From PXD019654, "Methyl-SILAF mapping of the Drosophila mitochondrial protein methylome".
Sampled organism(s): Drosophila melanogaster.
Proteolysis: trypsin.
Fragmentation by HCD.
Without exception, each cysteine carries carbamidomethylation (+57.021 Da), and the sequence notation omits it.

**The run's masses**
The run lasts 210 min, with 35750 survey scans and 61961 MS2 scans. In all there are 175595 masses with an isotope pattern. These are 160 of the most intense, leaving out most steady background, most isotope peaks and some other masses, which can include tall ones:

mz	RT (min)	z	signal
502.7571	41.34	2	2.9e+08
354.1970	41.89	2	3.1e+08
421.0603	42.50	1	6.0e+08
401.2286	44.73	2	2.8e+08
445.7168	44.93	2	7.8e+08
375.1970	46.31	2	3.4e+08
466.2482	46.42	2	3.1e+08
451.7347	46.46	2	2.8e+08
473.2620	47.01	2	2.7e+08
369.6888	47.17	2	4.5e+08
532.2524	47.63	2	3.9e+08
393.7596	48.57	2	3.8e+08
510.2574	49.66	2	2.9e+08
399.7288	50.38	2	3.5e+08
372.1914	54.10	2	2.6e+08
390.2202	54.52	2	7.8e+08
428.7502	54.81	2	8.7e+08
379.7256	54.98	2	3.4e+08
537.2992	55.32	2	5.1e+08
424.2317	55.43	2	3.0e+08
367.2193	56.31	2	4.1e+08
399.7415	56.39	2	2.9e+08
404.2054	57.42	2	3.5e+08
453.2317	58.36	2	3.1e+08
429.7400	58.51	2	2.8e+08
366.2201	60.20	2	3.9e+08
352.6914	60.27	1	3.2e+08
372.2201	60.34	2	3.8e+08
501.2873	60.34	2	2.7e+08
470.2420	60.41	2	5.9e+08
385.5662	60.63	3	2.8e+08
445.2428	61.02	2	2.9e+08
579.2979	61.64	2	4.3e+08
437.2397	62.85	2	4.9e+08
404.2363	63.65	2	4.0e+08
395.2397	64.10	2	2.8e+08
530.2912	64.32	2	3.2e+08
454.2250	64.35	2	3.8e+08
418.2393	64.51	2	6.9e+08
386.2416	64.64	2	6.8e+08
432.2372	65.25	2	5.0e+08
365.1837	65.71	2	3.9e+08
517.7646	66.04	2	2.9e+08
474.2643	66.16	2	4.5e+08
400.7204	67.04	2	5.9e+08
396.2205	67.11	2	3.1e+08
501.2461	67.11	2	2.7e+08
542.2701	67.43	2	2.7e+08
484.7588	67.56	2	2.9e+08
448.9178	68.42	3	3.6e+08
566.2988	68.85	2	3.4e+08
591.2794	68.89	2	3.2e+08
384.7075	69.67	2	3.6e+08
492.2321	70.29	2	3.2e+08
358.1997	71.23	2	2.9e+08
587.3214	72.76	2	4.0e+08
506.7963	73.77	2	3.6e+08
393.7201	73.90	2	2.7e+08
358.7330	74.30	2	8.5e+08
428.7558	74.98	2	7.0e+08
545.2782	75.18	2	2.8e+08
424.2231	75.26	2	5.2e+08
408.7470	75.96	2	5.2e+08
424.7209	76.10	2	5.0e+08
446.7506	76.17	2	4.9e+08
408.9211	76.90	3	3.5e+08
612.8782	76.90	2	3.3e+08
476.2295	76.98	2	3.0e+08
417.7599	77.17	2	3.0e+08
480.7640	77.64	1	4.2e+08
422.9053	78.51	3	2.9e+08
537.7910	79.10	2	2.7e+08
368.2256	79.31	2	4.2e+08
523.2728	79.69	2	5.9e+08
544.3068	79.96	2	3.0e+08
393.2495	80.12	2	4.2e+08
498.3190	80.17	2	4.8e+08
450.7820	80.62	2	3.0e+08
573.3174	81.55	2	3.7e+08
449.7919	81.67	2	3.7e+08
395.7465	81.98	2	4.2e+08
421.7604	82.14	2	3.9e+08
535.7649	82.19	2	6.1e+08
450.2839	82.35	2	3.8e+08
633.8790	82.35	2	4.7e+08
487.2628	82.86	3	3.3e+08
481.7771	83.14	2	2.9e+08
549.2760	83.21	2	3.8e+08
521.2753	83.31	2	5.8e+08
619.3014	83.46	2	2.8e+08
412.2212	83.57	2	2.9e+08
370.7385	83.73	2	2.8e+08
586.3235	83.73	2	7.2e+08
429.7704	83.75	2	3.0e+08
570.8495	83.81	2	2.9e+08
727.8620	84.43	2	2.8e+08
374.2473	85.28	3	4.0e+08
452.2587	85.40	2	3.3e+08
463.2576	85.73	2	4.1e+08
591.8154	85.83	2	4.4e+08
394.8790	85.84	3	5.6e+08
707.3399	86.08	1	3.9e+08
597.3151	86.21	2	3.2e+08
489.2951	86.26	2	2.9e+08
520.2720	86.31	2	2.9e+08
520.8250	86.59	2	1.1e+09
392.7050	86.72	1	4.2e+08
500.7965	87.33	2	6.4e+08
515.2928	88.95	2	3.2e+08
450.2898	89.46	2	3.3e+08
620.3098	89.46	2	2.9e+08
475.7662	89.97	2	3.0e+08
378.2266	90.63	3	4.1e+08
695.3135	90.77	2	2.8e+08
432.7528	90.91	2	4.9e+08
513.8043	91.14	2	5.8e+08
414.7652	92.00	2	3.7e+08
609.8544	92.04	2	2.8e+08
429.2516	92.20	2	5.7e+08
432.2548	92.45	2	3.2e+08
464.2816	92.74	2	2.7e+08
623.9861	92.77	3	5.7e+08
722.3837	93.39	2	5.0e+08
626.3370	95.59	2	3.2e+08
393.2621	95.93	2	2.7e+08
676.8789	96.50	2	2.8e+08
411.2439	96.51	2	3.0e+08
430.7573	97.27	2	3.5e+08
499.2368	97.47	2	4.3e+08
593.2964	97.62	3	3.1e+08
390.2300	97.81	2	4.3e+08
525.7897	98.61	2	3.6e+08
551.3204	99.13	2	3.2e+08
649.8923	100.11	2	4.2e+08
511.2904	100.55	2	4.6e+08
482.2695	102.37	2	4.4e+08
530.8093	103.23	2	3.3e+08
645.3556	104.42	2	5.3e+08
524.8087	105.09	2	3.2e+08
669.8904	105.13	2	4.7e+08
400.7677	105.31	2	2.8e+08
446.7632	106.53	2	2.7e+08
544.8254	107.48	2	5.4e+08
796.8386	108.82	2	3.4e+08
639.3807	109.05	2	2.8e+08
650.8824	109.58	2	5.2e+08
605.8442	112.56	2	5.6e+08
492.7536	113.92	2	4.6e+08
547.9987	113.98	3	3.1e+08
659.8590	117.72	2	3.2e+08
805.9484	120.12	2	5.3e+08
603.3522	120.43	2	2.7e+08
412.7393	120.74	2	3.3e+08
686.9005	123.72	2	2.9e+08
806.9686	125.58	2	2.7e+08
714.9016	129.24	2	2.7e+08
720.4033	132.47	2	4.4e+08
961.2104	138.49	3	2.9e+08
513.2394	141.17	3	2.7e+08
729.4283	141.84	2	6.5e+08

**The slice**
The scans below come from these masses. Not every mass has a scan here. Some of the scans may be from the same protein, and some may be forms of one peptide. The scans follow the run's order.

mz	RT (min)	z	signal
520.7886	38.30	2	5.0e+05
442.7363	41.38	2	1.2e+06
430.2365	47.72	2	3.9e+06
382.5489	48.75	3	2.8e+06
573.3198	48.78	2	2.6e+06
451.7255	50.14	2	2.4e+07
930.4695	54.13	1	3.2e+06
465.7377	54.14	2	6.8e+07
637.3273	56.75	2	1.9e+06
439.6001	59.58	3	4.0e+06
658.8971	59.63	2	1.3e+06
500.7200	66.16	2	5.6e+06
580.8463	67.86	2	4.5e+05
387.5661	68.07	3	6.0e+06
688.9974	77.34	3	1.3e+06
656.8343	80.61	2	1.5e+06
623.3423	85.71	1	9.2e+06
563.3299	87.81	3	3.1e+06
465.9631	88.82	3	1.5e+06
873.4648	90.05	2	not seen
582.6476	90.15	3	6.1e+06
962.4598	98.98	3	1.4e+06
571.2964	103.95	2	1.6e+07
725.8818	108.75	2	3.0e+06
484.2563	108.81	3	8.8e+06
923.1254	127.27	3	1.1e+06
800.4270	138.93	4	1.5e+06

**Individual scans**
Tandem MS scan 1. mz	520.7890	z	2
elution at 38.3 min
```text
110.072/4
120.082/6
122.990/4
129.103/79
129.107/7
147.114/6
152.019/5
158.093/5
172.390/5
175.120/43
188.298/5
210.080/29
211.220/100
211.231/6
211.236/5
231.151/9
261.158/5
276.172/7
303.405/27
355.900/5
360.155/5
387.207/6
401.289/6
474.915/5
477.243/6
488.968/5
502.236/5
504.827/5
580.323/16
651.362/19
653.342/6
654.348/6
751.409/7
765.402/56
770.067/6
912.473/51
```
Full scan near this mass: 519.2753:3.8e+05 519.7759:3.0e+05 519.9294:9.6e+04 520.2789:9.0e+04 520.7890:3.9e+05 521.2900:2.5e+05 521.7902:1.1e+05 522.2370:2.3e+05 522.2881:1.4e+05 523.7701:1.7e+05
Possible peptides: {"KFNAYNKR": 0.95}
Protein: Large ribosomal subunit protein mL41 (mRpL41, Q7JZM8)
Peak labels: 120.082 imm(F); 158.093 y1-NH3+; 175.120 y1+; 276.172 b2+; 580.323 y4+; 651.362 y5+; 765.402 y6+; 912.473 y7+

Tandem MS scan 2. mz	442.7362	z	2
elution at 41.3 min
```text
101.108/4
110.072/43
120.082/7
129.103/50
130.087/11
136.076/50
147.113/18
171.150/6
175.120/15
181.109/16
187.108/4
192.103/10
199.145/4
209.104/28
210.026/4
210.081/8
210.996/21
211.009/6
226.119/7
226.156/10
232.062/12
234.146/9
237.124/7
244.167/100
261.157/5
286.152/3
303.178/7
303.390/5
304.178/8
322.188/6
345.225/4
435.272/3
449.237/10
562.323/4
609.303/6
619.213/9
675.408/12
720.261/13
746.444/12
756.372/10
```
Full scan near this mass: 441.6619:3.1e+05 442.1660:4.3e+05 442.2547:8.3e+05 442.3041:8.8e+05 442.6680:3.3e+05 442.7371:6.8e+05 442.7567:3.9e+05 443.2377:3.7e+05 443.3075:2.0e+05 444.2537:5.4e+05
Possible peptides: {"KFNAYNK": 0.98}
Protein: Large ribosomal subunit protein mL41 (mRpL41, Q7JZM8)
Peak labels: 101.108 a1+; 120.082 imm(F); 129.103 y1-H2O+; 130.087 y1-NH3+; 136.076 imm(Y); 147.113 y1+; 261.157 y2+; 609.303 y5+; 756.372 y6+
Likely also present: HALISQSK, 2+, precursor 442.25. Ions: 209.104 b2+; 234.146 y2+; 322.188 b3+; 435.272 b4+; 449.237 y4+; 562.323 y5+; 675.408 y6+; 746.444 y7+

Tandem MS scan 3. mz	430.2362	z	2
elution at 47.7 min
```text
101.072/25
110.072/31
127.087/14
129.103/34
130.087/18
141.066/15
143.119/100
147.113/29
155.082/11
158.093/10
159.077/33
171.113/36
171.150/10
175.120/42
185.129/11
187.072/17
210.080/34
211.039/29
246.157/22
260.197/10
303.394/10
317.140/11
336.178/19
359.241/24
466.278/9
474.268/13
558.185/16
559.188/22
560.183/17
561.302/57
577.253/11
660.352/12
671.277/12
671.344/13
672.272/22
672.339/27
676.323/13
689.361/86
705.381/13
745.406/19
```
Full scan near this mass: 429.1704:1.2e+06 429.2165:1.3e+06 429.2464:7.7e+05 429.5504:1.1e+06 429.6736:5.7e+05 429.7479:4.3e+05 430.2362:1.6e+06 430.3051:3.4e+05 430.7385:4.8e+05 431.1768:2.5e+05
Possible peptides: {"AVQSDLAR": 0.99}
Protein: peptidylprolyl isomerase (zda, Q7K3D4)
Peak labels: 101.072 imm(Q); 143.119 a2+; 158.093 y1-NH3+; 171.113 b2+; 175.120 y1+; 185.129 internal LA; 246.157 y2+; 336.178 y6-H2O++; 359.241 y3+; 474.268 y4+; 561.302 y5+; 671.344 y6-H2O+; 672.339 y6-NH3+; 689.361 y6+

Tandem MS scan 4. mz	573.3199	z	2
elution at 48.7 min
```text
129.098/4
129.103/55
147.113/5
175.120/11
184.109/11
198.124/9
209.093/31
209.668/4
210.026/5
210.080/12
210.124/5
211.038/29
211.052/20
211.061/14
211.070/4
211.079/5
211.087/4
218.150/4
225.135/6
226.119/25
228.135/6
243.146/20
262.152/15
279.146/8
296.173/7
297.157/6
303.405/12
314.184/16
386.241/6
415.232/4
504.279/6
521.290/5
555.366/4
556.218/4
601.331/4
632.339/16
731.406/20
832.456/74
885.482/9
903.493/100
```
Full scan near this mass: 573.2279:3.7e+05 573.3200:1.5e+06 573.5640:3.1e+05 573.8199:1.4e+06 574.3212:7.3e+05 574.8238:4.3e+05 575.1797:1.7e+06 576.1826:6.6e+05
Possible peptides: {"NKATVQLESR": 0.99}
Protein: Mitochondrial import inner membrane translocase subunit Tim21 (Dmel\CG7382, Q9VMR0)
Peak labels: 175.120 y1+; 225.135 b2-H2O+; 226.119 b2-NH3+; 228.135 internal VQ; 243.146 b2+; 262.152 y2+; 296.173 b3-H2O+; 297.157 b3-NH3+; 314.184 b3+; 415.232 b4+; 504.279 y4+; 632.339 y5+; 731.406 y6+; 832.456 y7+; 885.482 y8-H2O+; 903.493 y8+

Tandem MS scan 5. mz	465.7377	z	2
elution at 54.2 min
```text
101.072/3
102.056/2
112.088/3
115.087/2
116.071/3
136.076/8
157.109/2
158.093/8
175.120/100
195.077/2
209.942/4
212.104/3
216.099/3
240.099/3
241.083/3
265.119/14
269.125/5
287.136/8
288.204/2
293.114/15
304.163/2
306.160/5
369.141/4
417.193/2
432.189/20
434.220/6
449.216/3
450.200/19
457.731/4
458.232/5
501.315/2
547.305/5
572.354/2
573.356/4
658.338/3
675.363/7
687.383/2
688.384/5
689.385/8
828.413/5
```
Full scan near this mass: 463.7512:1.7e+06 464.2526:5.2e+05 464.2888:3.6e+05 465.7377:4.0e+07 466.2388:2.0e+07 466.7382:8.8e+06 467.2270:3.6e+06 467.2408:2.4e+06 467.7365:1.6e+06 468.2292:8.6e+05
Possible peptides: {"NEDANVLR": 0.99}
Protein: Cuticular protein 47Eg (Cpr47Eg, Q7JZV0)
Peak labels: 102.056 imm(E); 112.088 imm(R-NH3); 157.109 y1-H2O+; 158.093 y1-NH3+; 175.120 y1+; 216.099 a2+; 288.204 y2+; 501.315 y4+; 572.354 y5+; 687.383 y6+

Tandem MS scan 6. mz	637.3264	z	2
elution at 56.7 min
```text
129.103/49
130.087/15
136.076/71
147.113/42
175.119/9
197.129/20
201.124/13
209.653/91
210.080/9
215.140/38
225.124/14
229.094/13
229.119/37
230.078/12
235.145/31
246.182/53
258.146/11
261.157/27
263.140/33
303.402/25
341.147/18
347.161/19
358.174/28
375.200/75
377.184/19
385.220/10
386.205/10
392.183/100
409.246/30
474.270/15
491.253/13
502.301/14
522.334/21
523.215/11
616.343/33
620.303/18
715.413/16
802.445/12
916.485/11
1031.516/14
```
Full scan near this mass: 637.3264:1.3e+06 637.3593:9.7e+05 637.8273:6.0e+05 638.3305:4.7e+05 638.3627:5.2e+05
Possible peptides: {"ELDNSVNVQQK": 0.99}
Protein: Cuticular protein 47Eg (Cpr47Eg, Q7JZV0)
Peak labels: 129.103 y1-H2O+; 130.087 y1-NH3+; 147.113 y1+; 215.140 a2+; 225.124 b2-H2O+; 258.146 y2-NH3+; 385.220 y3-H2O+; 386.205 y3-NH3+; 502.301 y4+; 616.343 y5+; 715.413 y6+; 802.445 y7+; 916.485 y8+; 1031.516 y9+

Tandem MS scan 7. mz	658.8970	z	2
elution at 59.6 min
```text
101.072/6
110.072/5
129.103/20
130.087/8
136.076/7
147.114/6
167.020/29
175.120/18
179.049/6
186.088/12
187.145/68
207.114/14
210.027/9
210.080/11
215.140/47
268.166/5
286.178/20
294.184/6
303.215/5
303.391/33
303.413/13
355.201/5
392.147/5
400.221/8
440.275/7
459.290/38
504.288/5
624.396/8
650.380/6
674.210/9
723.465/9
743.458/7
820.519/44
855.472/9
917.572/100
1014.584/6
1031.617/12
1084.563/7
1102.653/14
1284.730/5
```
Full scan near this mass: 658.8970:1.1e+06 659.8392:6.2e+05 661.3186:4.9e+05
Possible peptides: {"TLANPPVAIHKR": 0.99}
Protein: Large ribosomal subunit protein mL41 (mRpL41, Q7JZM8)
Peak labels: 110.072 imm(H); 175.120 y1+; 186.088 internal AN; 187.145 a2+; 215.140 b2+; 268.166 b3-H2O+; 286.178 b3+; 294.184 internal PPV; 303.215 y2+; 400.221 b4+; 440.275 y3+; 459.290 y8++; 624.396 y5+; 650.380 p-NH3++; 723.465 y6+; 820.519 y7+; 917.572 y8+; 1014.584 b10+; 1031.617 y9+; 1102.653 y10+

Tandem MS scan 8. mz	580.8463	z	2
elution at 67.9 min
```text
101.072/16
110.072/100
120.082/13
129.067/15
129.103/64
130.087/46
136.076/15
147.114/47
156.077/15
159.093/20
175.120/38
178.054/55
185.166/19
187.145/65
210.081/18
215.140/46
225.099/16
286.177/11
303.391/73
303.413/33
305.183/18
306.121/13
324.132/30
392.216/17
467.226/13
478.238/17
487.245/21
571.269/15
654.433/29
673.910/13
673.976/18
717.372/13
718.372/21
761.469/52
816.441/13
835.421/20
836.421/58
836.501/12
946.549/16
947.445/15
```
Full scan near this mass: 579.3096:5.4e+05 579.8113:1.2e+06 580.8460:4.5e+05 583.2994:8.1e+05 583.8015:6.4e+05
Against scan 7, the neutral mass is about 156.10 Da lighter. Recurring here: that scan's b2+ and b3+. Moved by the same mass: scan 7's y2+ to 147.114 (y1+ here), y8+ to 761.469 (y7+ here), y10+ to 946.549 (y9+ here).
Possible peptides: {"TLANPPVAIHK": 0.90}
Protein: Large ribosomal subunit protein mL41 (mRpL41, Q7JZM8)
Peak labels: 110.072 imm(H); 129.103 y1-H2O+; 130.087 y1-NH3+; 147.114 y1+; 187.145 a2+; 215.140 b2+; 286.177 b3+; 761.469 y7+; 946.549 y9+

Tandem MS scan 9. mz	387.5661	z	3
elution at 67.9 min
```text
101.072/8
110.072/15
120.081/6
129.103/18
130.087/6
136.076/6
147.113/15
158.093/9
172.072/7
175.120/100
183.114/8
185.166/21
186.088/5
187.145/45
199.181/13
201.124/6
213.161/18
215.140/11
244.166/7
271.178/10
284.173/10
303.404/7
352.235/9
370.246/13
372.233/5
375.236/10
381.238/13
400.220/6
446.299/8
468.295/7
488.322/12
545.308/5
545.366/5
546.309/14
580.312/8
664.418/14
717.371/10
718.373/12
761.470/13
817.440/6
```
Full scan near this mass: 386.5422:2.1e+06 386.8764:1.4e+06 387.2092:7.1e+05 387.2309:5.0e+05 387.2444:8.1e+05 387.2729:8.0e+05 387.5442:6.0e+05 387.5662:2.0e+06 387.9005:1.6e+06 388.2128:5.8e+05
Same neutral mass as scan 8, in a different charge state and at about the same time. Recurring here: scan 8's b2+, y1+ and y7+.
Possible peptides: {"TLANPPVAIHK": 0.99}
Protein: Large ribosomal subunit protein mL41 (mRpL41, Q7JZM8)
Peak labels: 110.072 imm(H); 129.103 y1-H2O+; 130.087 y1-NH3+; 147.113 y1+; 187.145 a2+; 215.140 b2+; 284.173 y2+; 381.238 y7++; 400.220 b4+; 468.295 y4+; 664.418 y6+; 761.470 y7+

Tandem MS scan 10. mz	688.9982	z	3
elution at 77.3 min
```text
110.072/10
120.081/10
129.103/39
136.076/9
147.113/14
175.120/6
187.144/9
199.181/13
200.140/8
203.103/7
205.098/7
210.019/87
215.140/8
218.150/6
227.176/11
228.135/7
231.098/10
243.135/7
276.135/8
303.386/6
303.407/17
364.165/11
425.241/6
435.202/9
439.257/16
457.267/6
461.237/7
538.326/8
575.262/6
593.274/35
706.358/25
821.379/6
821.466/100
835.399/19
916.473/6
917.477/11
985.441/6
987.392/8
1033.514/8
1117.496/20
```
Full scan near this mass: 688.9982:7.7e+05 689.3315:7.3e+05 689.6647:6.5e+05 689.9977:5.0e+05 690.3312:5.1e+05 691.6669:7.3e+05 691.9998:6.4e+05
Possible peptides: {"TEVQHYSGTNIELGTACGK": 0.90}
Protein: Large ribosomal subunit protein eL30 (B5RIJ9)
Peak labels: 110.072 imm(H); 129.103 y1-H2O+; 136.076 imm(Y); 147.113 y1+; 203.103 a2+; 231.098 b2+; 364.165 y3+; 435.202 y4+; 575.262 y6-H2O+; 593.274 y6+; 706.358 y7+; 835.399 y8+; 985.441 b9-H2O+; 1117.496 b10+

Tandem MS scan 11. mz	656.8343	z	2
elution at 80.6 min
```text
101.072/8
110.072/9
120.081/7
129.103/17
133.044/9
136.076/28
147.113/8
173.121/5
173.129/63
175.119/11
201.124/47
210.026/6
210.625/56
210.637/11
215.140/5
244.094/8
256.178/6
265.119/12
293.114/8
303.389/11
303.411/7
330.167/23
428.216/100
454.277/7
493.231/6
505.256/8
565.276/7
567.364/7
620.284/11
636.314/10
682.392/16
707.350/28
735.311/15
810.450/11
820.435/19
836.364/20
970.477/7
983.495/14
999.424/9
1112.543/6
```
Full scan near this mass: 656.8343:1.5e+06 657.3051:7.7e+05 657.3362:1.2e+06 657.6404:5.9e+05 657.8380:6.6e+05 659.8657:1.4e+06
Possible peptides: {"SLEYIAAHPPSQ": 0.99}
Protein: Cuticular protein 47Eg (Cpr47Eg, Q7JZV0)
Peak labels: 101.072 imm(Q); 110.072 imm(H); 136.076 imm(Y); 173.129 a2+; 201.124 b2+; 265.119 internal EY-CO; 293.114 internal EY; 330.167 b3+; 428.216 y4+; 493.231 b4+; 565.276 y5+; 636.314 y6+; 707.350 y7+; 820.435 y8+; 983.495 y9+; 1112.543 y10+

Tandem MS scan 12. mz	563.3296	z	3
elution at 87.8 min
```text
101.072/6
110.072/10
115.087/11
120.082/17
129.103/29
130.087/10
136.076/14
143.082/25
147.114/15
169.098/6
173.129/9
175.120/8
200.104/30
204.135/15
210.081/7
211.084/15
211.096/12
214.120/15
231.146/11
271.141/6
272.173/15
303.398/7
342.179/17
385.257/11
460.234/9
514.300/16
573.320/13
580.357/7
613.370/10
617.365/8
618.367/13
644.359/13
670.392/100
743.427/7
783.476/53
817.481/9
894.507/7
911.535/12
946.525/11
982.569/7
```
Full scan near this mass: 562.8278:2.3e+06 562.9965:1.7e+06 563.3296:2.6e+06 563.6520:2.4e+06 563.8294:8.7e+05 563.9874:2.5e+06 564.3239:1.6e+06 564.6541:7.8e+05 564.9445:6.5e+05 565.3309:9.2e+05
Possible peptides: {"RPIRGELVTVNFTGK via the M+1 peak": 0.80, "something else": 0.20}
Protein: peptidylprolyl isomerase (zda, Q7K3D4), if the peptide is right
Peak labels: 120.082 imm(F); 129.103 y1-H2O+; 130.087 y1-NH3+; 147.114 y1+; 175.120 b3-H2O++; 204.135 y2+; 580.357 b5+; 618.367 b11++

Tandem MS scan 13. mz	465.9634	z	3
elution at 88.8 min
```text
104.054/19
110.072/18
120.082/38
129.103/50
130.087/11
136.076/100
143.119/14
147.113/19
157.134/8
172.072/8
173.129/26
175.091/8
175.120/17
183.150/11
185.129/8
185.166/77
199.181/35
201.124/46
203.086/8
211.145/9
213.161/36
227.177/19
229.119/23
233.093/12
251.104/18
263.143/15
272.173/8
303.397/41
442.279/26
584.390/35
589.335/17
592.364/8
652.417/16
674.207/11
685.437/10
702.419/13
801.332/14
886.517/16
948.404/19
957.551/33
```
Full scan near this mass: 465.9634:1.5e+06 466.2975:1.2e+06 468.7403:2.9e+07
Possible peptides: {"LVLIASNTPALRK": 0.99}
Protein: Large ribosomal subunit protein eL30 (B5RIJ9)
Peak labels: 129.103 y1-H2O+; 130.087 y1-NH3+; 147.113 y1+; 185.166 a2+; 213.161 b2+; 584.390 y5+; 592.364 y11++; 685.437 y6+; 886.517 y8+; 957.551 y9+

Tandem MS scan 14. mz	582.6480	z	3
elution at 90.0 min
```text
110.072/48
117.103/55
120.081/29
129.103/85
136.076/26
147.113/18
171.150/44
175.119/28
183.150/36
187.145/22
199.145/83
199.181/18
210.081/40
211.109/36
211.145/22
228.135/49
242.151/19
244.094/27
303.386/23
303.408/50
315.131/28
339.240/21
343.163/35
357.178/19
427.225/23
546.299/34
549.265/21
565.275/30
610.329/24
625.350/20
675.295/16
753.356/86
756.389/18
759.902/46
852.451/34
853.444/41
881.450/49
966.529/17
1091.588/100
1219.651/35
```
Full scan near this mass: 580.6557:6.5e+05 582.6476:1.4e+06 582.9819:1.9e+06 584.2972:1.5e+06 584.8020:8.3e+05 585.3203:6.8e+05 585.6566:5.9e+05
Possible peptides: {"VQDAIGAPIKGFGETSR": 0.99}
Protein: Mitochondrial import inner membrane translocase subunit Tim21 (Dmel\CG7382, Q9VMR0)
Peak labels: 120.081 imm(F); 175.119 y1+; 211.109 b2-NH3+; 228.135 b2+; 242.151 internal AIG; 315.131 internal QDA; 339.240 internal PIK; 343.163 b3+; 357.178 internal DAIG; 546.299 y10++; 549.265 y5+; 610.329 y12++; 753.356 y7+; 759.902 y15++; 881.450 y8+; 1091.588 y10+; 1219.651 y12+

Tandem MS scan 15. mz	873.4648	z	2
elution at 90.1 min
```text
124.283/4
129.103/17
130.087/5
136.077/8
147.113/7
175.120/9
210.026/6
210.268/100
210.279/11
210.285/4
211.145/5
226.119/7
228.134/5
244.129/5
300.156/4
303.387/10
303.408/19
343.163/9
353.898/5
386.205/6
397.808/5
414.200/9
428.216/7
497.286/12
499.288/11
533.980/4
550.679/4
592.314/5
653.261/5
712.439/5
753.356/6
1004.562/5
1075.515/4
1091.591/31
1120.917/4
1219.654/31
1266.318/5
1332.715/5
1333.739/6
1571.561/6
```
The same neutral mass as scan 14, at another charge and at about the same time. The peaks in common include that scan's b2+, b3+, y1+, y7+, y10+ and y12+.
Possible peptides: {"VQDAIGAPIKGFGETSR": 0.90}
Protein: Mitochondrial import inner membrane translocase subunit Tim21 (Dmel\CG7382, Q9VMR0)
Peak labels: 175.120 y1+; 226.119 internal GAP; 228.134 b2+; 300.156 internal DAI; 343.163 b3+; 386.205 a4+; 414.200 b4+; 428.216 internal QDAI; 753.356 y7+; 1091.591 y10+; 1219.654 y12+

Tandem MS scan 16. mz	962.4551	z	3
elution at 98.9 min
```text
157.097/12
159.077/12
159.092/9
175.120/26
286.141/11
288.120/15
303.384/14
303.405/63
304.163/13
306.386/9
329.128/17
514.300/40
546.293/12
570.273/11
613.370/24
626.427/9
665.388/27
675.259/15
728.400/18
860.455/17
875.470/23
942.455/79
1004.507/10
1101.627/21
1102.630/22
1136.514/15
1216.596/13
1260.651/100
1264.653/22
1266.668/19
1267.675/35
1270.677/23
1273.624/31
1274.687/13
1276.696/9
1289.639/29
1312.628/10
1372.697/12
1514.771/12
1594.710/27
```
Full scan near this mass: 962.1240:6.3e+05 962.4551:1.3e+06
Possible peptides: unidentified

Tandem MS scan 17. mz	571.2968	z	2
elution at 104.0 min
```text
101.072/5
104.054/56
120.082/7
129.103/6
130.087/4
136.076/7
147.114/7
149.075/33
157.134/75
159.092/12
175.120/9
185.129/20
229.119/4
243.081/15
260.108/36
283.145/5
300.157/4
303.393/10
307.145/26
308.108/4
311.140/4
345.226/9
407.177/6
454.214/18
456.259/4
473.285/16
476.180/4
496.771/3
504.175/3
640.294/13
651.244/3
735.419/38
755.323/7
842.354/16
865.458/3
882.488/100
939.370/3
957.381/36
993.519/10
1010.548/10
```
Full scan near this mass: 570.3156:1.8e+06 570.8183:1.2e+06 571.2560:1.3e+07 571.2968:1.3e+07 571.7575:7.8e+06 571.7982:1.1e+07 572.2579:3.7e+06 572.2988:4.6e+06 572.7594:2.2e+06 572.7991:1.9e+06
Possible peptides: {"MQFYVQGLR": 0.99}
Protein: Mitochondrial import inner membrane translocase subunit Tim21 (Dmel\CG7382, Q9VMR0)
Peak labels: 101.072 imm(Q); 104.054 imm(M); 120.082 imm(F); 136.076 imm(Y); 175.120 y1+; 243.081 b2-NH3+; 260.108 b2+; 283.145 internal FY-CO; 311.140 internal FY; 345.226 y3+; 407.177 b3+; 456.259 y4-NH3+; 473.285 y4+; 735.419 y6+; 865.458 y7-NH3+; 882.488 y7+; 993.519 y8-NH3+; 1010.548 y8+
Likely also present: ALDSDWFCK, 2+, precursor 571.26. Ions: 147.114 y1+; 185.129 b2+; 300.157 b3+; 307.145 y2+; 454.214 y3+; 640.294 y4+; 755.323 y5+; 842.354 y6+; 957.381 y7+

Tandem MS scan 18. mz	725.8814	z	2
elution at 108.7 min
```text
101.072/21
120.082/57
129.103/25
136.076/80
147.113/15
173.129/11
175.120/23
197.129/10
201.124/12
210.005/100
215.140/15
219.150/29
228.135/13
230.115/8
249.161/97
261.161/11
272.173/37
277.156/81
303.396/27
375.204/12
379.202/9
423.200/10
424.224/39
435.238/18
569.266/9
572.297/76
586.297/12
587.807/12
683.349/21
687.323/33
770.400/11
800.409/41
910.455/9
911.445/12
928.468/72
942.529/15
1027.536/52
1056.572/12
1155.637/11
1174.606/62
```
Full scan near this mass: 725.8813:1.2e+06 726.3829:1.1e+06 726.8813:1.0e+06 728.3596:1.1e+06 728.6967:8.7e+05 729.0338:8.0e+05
Possible peptides: {"YLFVQLDHYPR": 0.99}
Protein: Mitochondrial import inner membrane translocase subunit Tim21 (Dmel\CG7382, Q9VMR0)
Peak labels: 101.072 imm(Q); 120.082 imm(F); 136.076 imm(Y); 175.120 y1+; 228.135 internal VQ; 249.161 a2+; 261.161 internal LF; 272.173 y2+; 277.156 b2+; 375.204 internal FVQ; 424.224 b3+; 435.238 y3+; 572.297 y4+; 587.807 y9++; 687.323 y5+; 800.409 y6+; 910.455 y7-H2O+; 911.445 y7-NH3+; 928.468 y7+; 1027.536 y8+; 1174.606 y9+

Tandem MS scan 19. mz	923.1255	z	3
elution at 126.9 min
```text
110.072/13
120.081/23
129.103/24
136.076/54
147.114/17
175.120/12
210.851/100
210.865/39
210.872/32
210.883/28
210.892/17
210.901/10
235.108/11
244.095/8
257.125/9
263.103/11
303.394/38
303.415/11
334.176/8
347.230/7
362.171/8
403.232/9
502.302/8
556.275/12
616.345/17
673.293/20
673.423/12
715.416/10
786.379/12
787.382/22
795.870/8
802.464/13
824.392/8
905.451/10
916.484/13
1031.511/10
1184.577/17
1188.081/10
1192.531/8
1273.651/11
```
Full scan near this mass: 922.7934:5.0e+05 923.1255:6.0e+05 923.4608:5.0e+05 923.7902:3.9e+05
Possible peptides: {"AEQQVNVDGFAYAVELDNSVNVQQK via the M+2 peak": 0.90}
Protein: Cuticular protein 47Eg (Cpr47Eg, Q7JZV0)
Peak labels: 120.081 imm(F); 129.103 y1-H2O+; 136.076 imm(Y); 147.114 y1+; 334.176 internal YAV; 403.232 y3+; 502.302 y4+; 556.275 b5+; 616.345 y5+; 715.416 y6+; 916.484 y8+; 1031.511 y9+; 1273.651 y11+

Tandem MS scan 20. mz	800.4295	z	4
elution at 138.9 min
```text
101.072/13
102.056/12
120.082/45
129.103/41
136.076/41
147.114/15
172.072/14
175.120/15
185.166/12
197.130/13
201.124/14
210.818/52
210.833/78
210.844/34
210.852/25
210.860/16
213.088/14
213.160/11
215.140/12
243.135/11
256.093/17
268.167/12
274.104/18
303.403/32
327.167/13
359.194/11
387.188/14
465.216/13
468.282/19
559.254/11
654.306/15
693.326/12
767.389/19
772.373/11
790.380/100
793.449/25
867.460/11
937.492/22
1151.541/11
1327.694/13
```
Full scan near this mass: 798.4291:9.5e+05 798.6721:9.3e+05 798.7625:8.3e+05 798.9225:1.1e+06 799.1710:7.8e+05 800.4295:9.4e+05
Possible peptides: {"DTGILVDGQYVEIPEKIPDIIVPDLTGCK via the M+1 peak": 0.90}
Protein: Large ribosomal subunit protein mL41 (mRpL41, Q7JZM8)
Peak labels: 101.072 imm(Q); 102.056 imm(E); 129.103 y1-H2O+; 136.076 imm(Y); 147.114 y1+; 256.093 b3-H2O+; 274.104 b3+; 359.194 a4+; 387.188 b4+; 465.216 y4+; 468.282 internal IPEK; 693.326 y6+; 772.373 y7-H2O+; 790.380 y7+; 1327.694 y12+

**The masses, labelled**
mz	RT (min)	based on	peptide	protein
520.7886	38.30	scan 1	KFNAYNKR	mRpL41
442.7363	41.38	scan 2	KFNAYNK	mRpL41
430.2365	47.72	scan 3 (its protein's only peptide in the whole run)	AVQSDLAR	zda (rests on one peptide)
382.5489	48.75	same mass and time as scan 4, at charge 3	NKATVQLESR	Mitochondrial import inner membrane translocase subunit Tim21 (Q9VMR0)
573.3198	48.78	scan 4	NKATVQLESR	Mitochondrial import inner membrane translocase subunit Tim21 (Q9VMR0)
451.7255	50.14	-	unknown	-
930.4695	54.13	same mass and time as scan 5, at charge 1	NEDANVLR	Cpr47Eg
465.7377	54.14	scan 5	NEDANVLR	Cpr47Eg
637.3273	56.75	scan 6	ELDNSVNVQQK	Cpr47Eg
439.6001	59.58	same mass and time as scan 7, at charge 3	TLANPPVAIHKR	mRpL41
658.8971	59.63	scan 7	TLANPPVAIHKR	mRpL41
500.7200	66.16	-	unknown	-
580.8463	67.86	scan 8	TLANPPVAIHK	mRpL41
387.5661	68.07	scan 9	TLANPPVAIHK	mRpL41
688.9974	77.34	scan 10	TEVQHYSGTNIELGTACGK	Large ribosomal subunit protein eL30 (B5RIJ9)
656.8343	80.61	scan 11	SLEYIAAHPPSQ	Cpr47Eg
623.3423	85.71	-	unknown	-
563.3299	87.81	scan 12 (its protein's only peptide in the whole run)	RPIRGELVTVNFTGK via the M+1 peak (uncertain)	zda, if the peptide is right (rests on one peptide)
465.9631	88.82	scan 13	LVLIASNTPALRK	Large ribosomal subunit protein eL30 (B5RIJ9)
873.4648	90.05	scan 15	VQDAIGAPIKGFGETSR	Mitochondrial import inner membrane translocase subunit Tim21 (Q9VMR0)
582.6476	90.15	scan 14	VQDAIGAPIKGFGETSR	Mitochondrial import inner membrane translocase subunit Tim21 (Q9VMR0)
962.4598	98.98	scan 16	unknown	-
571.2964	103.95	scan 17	MQFYVQGLR	Mitochondrial import inner membrane translocase subunit Tim21 (Q9VMR0)
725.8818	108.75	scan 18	YLFVQLDHYPR	Mitochondrial import inner membrane translocase subunit Tim21 (Q9VMR0)
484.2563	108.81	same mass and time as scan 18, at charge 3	YLFVQLDHYPR	Mitochondrial import inner membrane translocase subunit Tim21 (Q9VMR0)
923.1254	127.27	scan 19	AEQQVNVDGFAYAVELDNSVNVQQK via the M+2 peak	Cpr47Eg
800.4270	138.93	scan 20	DTGILVDGQYVEIPEKIPDIIVPDLTGCK via the M+1 peak	mRpL41

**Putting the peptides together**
- Scans 1, 2, 7, 8, 9 and 20: 5 peptides of Large ribosomal subunit protein mL41 (mRpL41, Q7JZM8). These scans cover residues 33-40, 51-62 and 66-94 of its 166 residues.
- Scans 4, 14, 15, 17 and 18: 4 peptides of Mitochondrial import inner membrane translocase subunit Tim21 (Dmel\CG7382, Q9VMR0). These scans cover residues 123-139, 161-179 and 190-200 of its 236 residues.
- Scans 5, 6, 11 and 19: 4 peptides of Cuticular protein 47Eg (Cpr47Eg, Q7JZV0). These scans cover residues 17-49 and 106-117 of its 117 residues.
- Scans 10 and 13: 2 peptides of Large ribosomal subunit protein eL30 (B5RIJ9). These scans cover residues 64-76 and 88-106 of its 130 residues.